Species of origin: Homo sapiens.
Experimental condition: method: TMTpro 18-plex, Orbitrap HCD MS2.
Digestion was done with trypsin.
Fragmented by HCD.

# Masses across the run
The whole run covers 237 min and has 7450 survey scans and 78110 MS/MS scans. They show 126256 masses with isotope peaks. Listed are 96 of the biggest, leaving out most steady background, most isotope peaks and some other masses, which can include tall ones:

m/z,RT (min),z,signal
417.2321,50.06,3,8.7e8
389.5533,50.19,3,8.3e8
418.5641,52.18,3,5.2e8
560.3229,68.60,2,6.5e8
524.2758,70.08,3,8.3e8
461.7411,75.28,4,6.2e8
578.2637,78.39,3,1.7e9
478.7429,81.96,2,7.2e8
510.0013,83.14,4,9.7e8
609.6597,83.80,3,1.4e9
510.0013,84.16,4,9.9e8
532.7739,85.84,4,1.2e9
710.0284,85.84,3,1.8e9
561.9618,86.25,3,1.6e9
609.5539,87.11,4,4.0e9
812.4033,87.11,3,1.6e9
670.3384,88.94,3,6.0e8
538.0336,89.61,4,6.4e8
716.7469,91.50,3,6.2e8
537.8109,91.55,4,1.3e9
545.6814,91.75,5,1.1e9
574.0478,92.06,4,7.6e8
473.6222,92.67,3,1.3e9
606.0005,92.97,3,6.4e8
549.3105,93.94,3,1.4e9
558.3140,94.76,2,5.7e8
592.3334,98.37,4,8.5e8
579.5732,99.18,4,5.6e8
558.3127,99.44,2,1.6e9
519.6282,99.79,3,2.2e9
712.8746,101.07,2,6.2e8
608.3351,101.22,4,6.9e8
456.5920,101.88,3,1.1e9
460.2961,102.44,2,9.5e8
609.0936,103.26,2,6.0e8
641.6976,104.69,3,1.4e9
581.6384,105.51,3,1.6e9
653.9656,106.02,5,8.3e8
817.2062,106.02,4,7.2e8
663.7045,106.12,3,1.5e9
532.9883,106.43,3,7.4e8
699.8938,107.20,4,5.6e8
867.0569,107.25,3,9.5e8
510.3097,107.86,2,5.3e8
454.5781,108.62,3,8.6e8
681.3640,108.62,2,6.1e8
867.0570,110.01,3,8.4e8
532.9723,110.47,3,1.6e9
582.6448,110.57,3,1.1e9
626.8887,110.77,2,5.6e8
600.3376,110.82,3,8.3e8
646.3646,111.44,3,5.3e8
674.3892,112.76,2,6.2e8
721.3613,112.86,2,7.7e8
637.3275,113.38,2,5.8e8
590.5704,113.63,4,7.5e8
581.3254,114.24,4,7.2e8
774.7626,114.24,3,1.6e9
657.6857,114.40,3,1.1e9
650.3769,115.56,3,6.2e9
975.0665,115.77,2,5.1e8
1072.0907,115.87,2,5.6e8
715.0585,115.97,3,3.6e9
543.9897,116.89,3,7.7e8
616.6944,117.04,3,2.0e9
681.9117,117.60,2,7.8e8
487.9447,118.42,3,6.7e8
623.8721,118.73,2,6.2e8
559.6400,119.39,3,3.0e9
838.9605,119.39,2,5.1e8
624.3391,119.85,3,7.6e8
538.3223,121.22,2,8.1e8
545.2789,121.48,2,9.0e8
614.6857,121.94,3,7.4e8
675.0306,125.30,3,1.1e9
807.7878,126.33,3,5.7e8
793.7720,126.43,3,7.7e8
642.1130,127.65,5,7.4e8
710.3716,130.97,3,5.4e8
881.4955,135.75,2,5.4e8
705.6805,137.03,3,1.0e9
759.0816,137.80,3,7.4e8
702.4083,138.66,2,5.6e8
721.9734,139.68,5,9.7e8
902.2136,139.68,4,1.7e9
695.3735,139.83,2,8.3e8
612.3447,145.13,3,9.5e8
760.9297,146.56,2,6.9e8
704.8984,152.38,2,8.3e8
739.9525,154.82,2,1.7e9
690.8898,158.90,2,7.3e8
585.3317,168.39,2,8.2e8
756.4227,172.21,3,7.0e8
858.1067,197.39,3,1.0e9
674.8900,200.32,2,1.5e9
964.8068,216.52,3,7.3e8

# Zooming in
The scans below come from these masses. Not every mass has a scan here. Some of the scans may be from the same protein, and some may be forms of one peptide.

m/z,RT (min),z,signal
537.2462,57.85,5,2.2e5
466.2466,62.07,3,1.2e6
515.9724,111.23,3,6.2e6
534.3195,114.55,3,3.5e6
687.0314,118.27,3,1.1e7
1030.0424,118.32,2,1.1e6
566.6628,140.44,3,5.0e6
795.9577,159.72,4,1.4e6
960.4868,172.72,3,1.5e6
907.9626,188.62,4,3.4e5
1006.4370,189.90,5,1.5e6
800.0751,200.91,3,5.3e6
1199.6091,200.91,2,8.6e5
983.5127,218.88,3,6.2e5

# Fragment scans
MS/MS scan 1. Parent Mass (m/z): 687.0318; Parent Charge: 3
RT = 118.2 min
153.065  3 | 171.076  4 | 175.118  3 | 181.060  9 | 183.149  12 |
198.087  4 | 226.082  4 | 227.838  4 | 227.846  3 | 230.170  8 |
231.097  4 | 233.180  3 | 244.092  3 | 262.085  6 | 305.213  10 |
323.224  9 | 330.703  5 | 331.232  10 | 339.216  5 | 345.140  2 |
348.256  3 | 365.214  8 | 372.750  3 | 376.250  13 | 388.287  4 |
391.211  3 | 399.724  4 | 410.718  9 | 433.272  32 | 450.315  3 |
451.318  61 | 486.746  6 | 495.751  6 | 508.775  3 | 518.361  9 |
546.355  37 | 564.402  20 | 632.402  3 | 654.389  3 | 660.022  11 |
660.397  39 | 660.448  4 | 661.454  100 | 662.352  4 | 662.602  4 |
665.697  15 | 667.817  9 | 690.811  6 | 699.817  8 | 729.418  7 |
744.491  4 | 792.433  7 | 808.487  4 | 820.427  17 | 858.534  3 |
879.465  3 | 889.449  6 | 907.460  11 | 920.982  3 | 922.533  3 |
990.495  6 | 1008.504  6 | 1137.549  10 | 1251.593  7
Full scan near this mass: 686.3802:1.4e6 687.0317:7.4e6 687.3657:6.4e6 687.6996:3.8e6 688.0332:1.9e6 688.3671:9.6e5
Putative peptide: (tmtpro)-AGLNC(cam)STENM(ox)PIK(tmtpro)
Probability: 0.99
Annotation: int(EN-H2O) = 226.082, int(TE) = 231.097, int(EN) = 244.092, int(NM(ox)) = 262.085, cleaved tag = 305.213, y3(2+) = 331.232, int(TEN) = 345.140, a1 = 348.256, b1 = 376.250, b2 = 433.272, y1 = 451.318, a3 = 518.361, b3 = 546.355, y2 = 564.402, a4 = 632.402, b4 = 660.397, y3 = 661.454, prec-CH4SO(3+) = 665.697, y4-CH4SO = 744.491, a5 = 792.433, y4 = 808.487, b5 = 820.427, y5-CH4SO = 858.534, a6 = 879.465, b6-H2O = 889.449, b6 = 907.460, y5 = 922.533, b7-H2O = 990.495, b7 = 1008.504, b8 = 1137.549, b9 = 1251.593

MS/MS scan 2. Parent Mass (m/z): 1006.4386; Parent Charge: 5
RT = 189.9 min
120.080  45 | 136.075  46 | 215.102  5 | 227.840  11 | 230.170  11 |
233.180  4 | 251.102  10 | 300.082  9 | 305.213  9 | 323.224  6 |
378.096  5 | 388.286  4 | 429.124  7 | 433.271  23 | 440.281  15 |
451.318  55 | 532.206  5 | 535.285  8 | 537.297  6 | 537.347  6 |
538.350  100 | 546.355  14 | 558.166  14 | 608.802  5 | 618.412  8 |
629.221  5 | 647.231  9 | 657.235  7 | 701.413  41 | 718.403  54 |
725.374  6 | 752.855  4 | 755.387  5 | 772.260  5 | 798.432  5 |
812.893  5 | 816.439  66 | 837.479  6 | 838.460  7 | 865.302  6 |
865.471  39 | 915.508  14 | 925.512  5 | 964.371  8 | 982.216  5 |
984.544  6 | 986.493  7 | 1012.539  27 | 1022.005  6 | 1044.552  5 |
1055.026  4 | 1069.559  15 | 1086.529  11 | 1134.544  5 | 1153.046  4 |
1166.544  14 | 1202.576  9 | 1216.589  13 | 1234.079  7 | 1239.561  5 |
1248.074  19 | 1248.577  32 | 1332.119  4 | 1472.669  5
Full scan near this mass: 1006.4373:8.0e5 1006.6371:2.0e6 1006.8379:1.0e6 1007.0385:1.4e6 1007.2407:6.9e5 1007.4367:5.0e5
Putative peptide: not identified

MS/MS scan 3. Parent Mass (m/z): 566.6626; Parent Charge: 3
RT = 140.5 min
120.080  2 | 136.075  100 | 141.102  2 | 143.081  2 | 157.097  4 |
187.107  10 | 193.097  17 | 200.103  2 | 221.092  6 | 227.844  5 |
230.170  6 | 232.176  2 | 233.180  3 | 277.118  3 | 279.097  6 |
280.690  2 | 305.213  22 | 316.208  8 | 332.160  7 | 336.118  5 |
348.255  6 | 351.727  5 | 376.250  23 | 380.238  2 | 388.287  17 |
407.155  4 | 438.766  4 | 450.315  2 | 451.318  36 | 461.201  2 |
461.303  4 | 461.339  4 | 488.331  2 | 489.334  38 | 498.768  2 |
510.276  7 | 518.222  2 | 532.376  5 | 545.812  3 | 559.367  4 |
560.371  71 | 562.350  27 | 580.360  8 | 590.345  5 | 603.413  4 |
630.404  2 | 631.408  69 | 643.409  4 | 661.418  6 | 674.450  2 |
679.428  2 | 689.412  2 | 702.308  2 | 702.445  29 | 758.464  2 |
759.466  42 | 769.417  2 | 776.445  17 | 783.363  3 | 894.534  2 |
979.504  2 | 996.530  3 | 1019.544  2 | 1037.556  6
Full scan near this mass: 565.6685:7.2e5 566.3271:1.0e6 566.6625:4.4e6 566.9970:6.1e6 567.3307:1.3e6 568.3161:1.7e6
Putative peptide: (tmtpro)-ALAAAGYD(-h2o)VEK(tmtpro)
Probability: 0.50
Alternative assignments: (tmtpro)-ALAAAGYDVE(-h2o)K(tmtpro) (0.35); another sequence or form (0.15)
The peaks do not settle the modification site.
Annotation, taking the likeliest candidate: imm(Y) = 136.075, int(AA) = 143.081, int(GY-CO) = 193.097, int(AAG) = 200.103, int(GY) = 221.092, cleaved tag = 305.213, a1 = 348.255, b1 = 376.250, y1 = 451.318, a2 = 461.339, b2 = 489.334, y6(2+) = 498.768, a3 = 532.376, b3 = 560.371, y2-H2O = 562.350, y2 = 580.360, a4 = 603.413, b4 = 631.408, y3-H2O = 661.418, a5 = 674.450, y3 = 679.428, b5 = 702.445, b6 = 759.466, y4 = 776.445, y6-NH3 = 979.504, y6 = 996.530, b8 = 1019.544

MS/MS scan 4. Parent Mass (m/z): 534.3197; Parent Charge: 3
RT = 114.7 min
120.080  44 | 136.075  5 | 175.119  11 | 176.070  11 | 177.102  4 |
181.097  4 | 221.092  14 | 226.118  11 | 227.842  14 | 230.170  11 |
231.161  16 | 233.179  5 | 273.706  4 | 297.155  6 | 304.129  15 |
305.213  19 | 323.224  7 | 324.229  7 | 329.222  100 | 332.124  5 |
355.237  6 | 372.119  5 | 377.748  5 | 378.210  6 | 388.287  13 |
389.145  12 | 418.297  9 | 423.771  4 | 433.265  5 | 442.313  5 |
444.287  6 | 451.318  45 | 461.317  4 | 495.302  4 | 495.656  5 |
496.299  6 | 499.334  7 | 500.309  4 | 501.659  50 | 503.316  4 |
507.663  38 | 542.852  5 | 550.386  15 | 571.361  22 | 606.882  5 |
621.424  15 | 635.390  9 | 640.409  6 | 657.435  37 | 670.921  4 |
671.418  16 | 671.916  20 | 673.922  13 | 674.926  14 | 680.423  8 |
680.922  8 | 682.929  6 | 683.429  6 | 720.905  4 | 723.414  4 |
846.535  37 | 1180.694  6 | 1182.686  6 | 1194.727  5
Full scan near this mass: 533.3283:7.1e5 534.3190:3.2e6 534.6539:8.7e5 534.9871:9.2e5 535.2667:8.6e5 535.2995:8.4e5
Putative peptide: (tmtpro)-RLT(ph)PQAVK(tmtpro)
Probability: 0.99
Annotation: int(PQ) = 226.118, b1(2+) = 231.161, int(PQA) = 297.155, cleaved tag = 305.213, b3-H3PO4(2+) = 329.222, b4-H3PO4(2+) = 377.748, b3(2+) = 378.210, y5(2+) = 423.771, y1 = 451.318, b1 = 461.317, prec-H3PO4(3+) = 501.659, y2 = 550.386, y3 = 621.424, b3-H3PO4 = 657.435, y5 = 846.535

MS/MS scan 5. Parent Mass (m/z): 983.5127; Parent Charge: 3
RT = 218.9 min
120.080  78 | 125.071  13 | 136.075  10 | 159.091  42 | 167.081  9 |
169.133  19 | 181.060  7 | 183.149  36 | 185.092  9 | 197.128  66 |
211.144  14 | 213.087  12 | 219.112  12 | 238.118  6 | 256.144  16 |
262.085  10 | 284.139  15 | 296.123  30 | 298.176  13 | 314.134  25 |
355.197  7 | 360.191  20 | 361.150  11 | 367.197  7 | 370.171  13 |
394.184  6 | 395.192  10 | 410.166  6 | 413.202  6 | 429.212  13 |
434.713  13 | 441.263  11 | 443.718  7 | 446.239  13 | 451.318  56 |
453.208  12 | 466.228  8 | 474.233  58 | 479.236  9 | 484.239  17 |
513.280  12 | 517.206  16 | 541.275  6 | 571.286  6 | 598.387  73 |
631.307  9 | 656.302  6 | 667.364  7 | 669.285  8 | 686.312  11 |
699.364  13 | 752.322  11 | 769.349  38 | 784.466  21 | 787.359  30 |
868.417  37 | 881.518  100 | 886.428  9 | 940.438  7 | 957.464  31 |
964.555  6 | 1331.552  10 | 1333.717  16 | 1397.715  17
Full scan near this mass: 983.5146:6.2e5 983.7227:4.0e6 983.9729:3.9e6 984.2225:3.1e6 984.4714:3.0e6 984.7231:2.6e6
Putative peptide: (tmtpro)-S(ph)ISDVASPIRSFRTMSS(ph)PIK(tmtpro) isolated at M+1
Probability: 0.15
Alternative assignments: (tmtpro)-S(ph)ISDVAS(ph)PIRSFRTMSSPIK(tmtpro) isolated at M+1 (0.10); (tmtpro)-S(ph)ISDVASPIRS(ph)FRTMSSPIK(tmtpro) isolated at M+1 (0.05); another sequence or form (0.70)
The peaks do not settle the modification site.
Annotation, taking the likeliest candidate: imm(F) = 120.080, int(SPI) = 298.176, int(VASP) = 355.197, y1 = 451.318, b4-H2O = 769.349, b4 = 787.359, b5-H2O = 868.417, b5 = 886.428, b6 = 957.464

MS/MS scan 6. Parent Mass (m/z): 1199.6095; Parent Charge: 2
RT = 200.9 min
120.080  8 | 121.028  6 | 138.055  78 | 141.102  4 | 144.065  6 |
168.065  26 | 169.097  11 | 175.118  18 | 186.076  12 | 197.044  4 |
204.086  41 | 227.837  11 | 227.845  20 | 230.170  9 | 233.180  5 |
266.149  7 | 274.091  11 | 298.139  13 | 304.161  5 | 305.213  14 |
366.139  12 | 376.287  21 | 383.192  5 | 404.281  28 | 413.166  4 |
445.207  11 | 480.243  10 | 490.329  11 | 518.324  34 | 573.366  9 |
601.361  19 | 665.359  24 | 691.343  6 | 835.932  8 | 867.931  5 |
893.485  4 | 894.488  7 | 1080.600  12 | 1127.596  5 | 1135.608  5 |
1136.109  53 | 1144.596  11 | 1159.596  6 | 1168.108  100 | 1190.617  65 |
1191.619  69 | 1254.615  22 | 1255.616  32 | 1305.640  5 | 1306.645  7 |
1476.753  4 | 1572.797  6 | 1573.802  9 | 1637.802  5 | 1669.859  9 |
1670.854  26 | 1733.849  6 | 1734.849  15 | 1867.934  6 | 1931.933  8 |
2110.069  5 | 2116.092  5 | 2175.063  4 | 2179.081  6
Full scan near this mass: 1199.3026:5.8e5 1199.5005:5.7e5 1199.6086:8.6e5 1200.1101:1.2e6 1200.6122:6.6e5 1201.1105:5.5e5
Putative peptide: (tmtpro)-VNM(ox)PPAVDPAEFFVLM(ox)ER
Probability: 0.90
Annotation: imm(F) = 120.080, y1 = 175.118, int(PPA) = 266.149, int(PAE) = 298.139, y2 = 304.161, cleaved tag = 305.213, a1 = 376.287, int(PAVD) = 383.192, b1 = 404.281, int(DPAE) = 413.166, int(PAEF) = 445.207, int(PPAVD) = 480.243, a2 = 490.329, b2 = 518.324, b3-CH4SO = 601.361, b3 = 665.359, int(PAEFFV) = 691.343, y7-CH4SO = 893.485, b8-CH4SO = 1080.600, b8 = 1144.596, y10-CH4SO = 1190.617, y10-CH4SO iso1 = 1191.619, y10 = 1254.615, y10 iso1 = 1255.616, y11-CH4SO = 1305.640, y11-CH4SO iso1 = 1306.645, y14-CH4SO = 1572.797, y14-CH4SO iso1 = 1573.802, y15-CH4SO = 1669.859, y15 = 1733.849

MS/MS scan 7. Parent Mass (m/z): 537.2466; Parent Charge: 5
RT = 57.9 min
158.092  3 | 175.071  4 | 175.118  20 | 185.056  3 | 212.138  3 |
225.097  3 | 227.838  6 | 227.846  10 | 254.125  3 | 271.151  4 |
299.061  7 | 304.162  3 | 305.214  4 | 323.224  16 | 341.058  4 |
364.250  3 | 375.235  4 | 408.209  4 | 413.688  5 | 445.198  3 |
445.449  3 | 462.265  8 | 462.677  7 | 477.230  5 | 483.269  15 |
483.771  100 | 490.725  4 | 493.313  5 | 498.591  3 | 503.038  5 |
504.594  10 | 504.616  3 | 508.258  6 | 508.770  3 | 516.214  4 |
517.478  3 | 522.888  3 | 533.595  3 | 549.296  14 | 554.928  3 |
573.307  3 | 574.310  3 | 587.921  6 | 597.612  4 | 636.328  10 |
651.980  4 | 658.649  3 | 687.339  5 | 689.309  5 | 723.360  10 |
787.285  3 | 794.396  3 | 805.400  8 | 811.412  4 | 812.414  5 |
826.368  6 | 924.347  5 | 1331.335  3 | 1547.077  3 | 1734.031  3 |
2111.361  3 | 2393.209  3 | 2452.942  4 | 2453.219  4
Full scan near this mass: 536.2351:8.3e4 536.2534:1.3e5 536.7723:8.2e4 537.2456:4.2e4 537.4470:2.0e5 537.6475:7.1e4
Putative peptide: (tmtpro)-NRHS(ph)PDHPGM(ox)GSSQASSSSSLR
Probability: 0.35
Alternative assignments: (tmtpro)-NRHSPDHPGM(ox)GS(ph)SQASSSSSLR (0.30); (tmtpro)-NRHSPDHPGM(ox)GSS(ph)QASSSSSLR (0.25)
The peaks do not settle the modification site.
Annotation, taking the likeliest candidate: y1-NH3 = 158.092, y1 = 175.118, cleaved tag = 305.214, y3 = 375.235, y4 = 462.265, y5 = 549.296, y6 = 636.328, y7 = 723.360, y8 = 794.396

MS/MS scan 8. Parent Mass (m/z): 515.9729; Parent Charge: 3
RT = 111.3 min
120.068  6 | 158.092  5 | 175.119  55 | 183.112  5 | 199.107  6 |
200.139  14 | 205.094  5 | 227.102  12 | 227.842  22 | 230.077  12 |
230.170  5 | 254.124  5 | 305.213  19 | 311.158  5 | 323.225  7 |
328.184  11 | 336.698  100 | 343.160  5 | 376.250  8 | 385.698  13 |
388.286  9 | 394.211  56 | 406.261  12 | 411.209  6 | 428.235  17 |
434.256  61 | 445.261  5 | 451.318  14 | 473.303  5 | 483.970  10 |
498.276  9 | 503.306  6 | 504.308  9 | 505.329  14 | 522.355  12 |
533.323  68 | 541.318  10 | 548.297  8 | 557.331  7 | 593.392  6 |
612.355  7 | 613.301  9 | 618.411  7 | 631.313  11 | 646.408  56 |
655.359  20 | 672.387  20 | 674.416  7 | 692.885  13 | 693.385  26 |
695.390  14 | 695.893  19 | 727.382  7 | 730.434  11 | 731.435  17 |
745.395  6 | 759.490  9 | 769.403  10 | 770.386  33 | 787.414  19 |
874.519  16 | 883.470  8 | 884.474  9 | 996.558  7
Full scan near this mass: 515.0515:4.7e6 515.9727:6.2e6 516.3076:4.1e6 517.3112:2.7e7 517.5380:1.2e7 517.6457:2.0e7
Putative peptide: (tmtpro)-EVLIN(deam)NINRR
Probability: 0.99
Annotation: y1-NH3 = 158.092, y1 = 175.119, int(N(deam)N) = 230.077, cleaved tag = 305.213, y5-NH3(2+) = 328.184, y5(2+) = 336.698, int(IN(deam)N) = 343.160, y6-NH3(2+) = 385.698, y6(2+) = 394.211, a1 = 406.261, y3-NH3 = 428.235, b1 = 434.256, y3 = 445.261, int(NINR) = 498.276, a2 = 505.329, b2 = 533.323, y4-NH3 = 541.318, a3 = 618.411, b3 = 646.408, y5-NH3 = 655.359, y5 = 672.387, b4 = 759.490, y6-NH3 = 770.386, y6 = 787.414, b5 = 874.519, y7-NH3 = 883.470, y7-NH3 iso1 = 884.474, y8-NH3 = 996.558

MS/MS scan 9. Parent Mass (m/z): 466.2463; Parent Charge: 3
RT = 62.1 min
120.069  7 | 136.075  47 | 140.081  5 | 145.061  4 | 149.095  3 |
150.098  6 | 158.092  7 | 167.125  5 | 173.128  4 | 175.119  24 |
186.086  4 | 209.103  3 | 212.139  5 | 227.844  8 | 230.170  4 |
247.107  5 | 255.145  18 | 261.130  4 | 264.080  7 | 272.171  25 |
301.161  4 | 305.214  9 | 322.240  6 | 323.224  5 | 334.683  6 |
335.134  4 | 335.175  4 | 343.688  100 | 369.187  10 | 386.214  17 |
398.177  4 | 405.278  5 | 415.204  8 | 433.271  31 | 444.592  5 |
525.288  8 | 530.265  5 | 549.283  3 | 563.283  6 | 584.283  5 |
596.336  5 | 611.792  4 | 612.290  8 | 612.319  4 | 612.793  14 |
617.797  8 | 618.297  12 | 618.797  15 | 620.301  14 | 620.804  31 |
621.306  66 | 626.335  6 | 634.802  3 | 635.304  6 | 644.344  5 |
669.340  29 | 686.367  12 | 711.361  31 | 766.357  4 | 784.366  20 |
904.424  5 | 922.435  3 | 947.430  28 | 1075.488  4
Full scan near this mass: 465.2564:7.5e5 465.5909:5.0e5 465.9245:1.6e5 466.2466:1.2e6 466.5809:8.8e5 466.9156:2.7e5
Putative peptide: (tmtpro)-QYDGSRNPR
Probability: 0.99
Annotation: imm(Y) = 136.075, int(GS) = 145.061, y1-NH3 = 158.092, y1 = 175.119, y2-NH3 = 255.145, y2 = 272.171, int(GSR) = 301.161, cleaved tag = 305.214, y6-H2O(2+) = 334.683, y6-NH3(2+) = 335.175, y6(2+) = 343.688, y3-NH3 = 369.187, y3 = 386.214, a1 = 405.278, int(GSRN) = 415.204, b1 = 433.271, y4-NH3 = 525.288, b7(2+) = 563.283, b2 = 596.336, y5-NH3 = 612.319, y6-NH3 = 669.340, y6 = 686.367, b3 = 711.361, y7-NH3 = 784.366, y8-NH3 = 947.430

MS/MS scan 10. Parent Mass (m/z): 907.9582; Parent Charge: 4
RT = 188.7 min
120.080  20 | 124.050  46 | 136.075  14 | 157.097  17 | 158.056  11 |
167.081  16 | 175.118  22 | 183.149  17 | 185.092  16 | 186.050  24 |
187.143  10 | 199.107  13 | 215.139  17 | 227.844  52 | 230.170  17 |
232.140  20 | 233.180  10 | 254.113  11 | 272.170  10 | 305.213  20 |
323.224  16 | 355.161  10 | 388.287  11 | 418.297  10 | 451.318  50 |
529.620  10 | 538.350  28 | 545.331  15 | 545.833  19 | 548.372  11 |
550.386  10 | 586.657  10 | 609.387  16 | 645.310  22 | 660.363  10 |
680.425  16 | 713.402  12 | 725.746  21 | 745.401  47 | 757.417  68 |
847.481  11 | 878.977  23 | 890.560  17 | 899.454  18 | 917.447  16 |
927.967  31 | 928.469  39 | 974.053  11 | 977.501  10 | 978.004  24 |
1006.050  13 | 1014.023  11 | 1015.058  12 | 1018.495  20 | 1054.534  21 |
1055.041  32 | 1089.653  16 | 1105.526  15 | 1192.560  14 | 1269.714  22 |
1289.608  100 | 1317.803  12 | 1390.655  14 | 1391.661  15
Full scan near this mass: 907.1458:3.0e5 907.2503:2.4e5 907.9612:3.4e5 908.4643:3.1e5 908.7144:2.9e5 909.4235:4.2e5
Putative peptide: (tmtpro)-SVTLLRDPSM(ox)S(ph)PLGVATLTPSSTC(cam)PSLVEGR
Probability: 0.80
Alternative assignments: (tmtpro)-SVTLLRDPS(ph)M(ox)SPLGVATLTPSSTC(cam)PSLVEGR (0.15)
The peaks do not settle the modification site.
Annotation, taking the likeliest candidate: int(GV) = 157.097, int(PS-H2O) = 167.081, y1 = 175.118, int(PS) = 185.092, int(TL-CO) = 187.143, int(TP) = 199.107, int(TL) = 215.139, y2 = 232.140, cleaved tag = 305.213, b7(2+) = 545.331, b7(2+) iso1 = 545.833, y12(2+) = 645.310, y6 = 660.363, b11-H3PO4(2+) = 745.401, y7 = 757.417, b14-H3PO4(2+) = 878.977, b13(2+) = 899.454, y8 = 917.447, b14(2+) = 927.967, b14(2+) iso1 = 928.469, b15(2+) = 977.501, y9 = 1018.495, b17-H2O(2+) = 1054.534, b17-H2O(2+) iso1 = 1055.041, b7 = 1089.653, y10 = 1105.526, y11 = 1192.560, y12 = 1289.608, y13 = 1390.655, y13 iso1 = 1391.661

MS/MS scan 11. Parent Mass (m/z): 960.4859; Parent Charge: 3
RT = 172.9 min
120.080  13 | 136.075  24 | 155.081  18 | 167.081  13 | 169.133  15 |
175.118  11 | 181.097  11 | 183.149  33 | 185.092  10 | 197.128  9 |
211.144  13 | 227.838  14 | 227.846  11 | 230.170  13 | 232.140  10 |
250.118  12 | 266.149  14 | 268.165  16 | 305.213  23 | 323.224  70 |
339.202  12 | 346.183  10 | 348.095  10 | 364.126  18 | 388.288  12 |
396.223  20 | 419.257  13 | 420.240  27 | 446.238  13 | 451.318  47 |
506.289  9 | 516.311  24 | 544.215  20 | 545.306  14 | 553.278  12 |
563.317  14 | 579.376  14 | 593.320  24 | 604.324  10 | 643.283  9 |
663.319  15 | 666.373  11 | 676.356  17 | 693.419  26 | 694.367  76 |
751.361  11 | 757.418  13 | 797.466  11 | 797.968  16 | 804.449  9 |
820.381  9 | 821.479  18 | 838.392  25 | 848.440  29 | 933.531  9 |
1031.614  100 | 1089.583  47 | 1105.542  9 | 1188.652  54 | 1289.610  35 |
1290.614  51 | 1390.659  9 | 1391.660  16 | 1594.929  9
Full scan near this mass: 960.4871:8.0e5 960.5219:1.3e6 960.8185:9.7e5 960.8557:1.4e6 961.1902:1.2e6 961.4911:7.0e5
Putative peptide: (tmtpro)-DPSM(ox)SPLGVATLTPSSTC(cam)PSLVEGR
Probability: 0.90
Annotation: y1 = 175.118, y3(2+) = 181.097, y2 = 232.140, cleaved tag = 305.213, b1 = 420.240, b3 = 604.324, b4 = 751.361, y7 = 757.418, b5-H2O = 820.381, b5 = 838.392, b8 = 1105.542, y12 = 1289.610, y12 iso1 = 1290.614, y13 = 1390.659

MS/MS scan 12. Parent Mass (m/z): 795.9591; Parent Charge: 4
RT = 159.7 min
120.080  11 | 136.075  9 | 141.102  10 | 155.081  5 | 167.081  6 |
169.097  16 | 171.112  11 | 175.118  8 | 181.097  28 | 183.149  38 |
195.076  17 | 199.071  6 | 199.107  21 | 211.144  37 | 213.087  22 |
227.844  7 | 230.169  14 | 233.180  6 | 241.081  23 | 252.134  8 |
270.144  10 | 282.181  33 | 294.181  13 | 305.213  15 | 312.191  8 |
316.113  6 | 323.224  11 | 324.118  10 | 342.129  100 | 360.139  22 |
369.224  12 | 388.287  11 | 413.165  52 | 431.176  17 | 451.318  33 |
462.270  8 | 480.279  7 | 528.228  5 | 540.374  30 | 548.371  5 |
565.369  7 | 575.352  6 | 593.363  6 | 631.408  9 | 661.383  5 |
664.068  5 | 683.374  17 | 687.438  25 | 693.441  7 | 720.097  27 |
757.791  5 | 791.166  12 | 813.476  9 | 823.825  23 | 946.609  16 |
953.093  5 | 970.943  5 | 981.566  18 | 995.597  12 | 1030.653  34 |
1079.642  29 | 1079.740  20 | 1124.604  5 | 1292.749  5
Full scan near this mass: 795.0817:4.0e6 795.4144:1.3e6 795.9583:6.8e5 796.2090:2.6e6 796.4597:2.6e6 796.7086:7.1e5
Putative peptide: (ac)-SETAPLAPTIPAPAEK(tmtpro)T(ph)PVK(tmtpro)K(tmtpro)
Probability: 0.90
Annotation: int(AP-CO) = 141.102, int(AP) = 169.097, int(PT-CO) = 171.112, int(PT-H2O) = 181.097, int(PL-CO) = 183.149, int(PT) = 199.107, int(PL) = 211.144, b2-H2O = 241.081, int(TAP-H2O) = 252.134, int(TAP) = 270.144, int(APL) = 282.181, int(PTI-H2O) = 294.181, cleaved tag = 305.213, int(PTI) = 312.191, b3-H2O = 342.129, b3 = 360.139, b4-H2O = 413.165, b4 = 431.176, y1 = 451.318, int(PLAPT) = 480.279, b5 = 528.228, y4(2+) = 540.374, int(PLAPTI) = 593.363, y9(3+) = 664.068, y11(3+) = 720.097, y12(3+) = 757.791, y14(3+) = 823.825, y9-H3PO4(2+) = 946.609, y9(2+) = 995.597, y11-H3PO4(2+) = 1030.653, y11(2+) = 1079.642, y4 = 1079.740

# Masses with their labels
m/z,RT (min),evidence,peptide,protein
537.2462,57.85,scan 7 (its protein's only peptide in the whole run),(tmtpro)-NRHS(ph)PDHPGM(ox)GSSQASSSSSLR (site uncertain),MED19 (rests on one peptide)
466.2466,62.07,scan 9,(tmtpro)-QYDGSRNPR,PGRMC2
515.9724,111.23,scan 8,(tmtpro)-EVLIN(deam)NINRR,EIF2S1
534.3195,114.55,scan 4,(tmtpro)-RLT(ph)PQAVK(tmtpro),EIF2S1
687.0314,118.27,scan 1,(tmtpro)-AGLNC(cam)STENM(ox)PIK(tmtpro),EIF2S1
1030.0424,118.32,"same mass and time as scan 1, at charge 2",(tmtpro)-AGLNC(cam)STENM(ox)PIK(tmtpro),EIF2S1
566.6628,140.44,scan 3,(tmtpro)-ALAAAGYD(-h2o)VEK(tmtpro) (site uncertain),H1-3 (or a close relative)
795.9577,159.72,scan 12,(ac)-SETAPLAPTIPAPAEK(tmtpro)T(ph)PVK(tmtpro)K(tmtpro),H1-3
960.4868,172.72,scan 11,(tmtpro)-DPSM(ox)SPLGVATLTPSSTC(cam)PSLVEGR,KIF1A
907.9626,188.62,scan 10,(tmtpro)-SVTLLRDPSM(ox)S(ph)PLGVATLTPSSTC(cam)PSLVEGR (site uncertain),KIF1A
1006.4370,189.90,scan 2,unknown,-
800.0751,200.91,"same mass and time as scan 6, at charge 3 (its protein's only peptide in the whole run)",(tmtpro)-VNM(ox)PPAVDPAEFFVLM(ox)ER,MRPS26 (rests on one peptide)
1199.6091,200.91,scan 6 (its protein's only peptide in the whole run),(tmtpro)-VNM(ox)PPAVDPAEFFVLM(ox)ER,MRPS26 (rests on one peptide)
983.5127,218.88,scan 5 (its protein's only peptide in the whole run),(tmtpro)-S(ph)ISDVASPIRSFRTMSS(ph)PIK(tmtpro) isolated at M+1 (only a guess),"ANK3, if the peptide is right (rests on one peptide)"

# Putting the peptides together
- Scans 1, 4 and 8: 3 peptides of Eukaryotic translation initiation factor 2 subunit 1 (EIF2S1, P05198). These scans cover residues 174-190 and 214-226 of its 315 residues.
- Scans 3 and 12: 2 peptides of Histone H1.3 (H1-3, P16402). These scans cover residues 2-22 and 66-76 of its 221 residues. 1 of the peptides could also come from a close relative.
- Scans 10 and 11: 2 peptides of Kinesin-like protein KIF1A (KIF1A, Q12756). These scans cover residues 1485-1515 of its 1690 residues.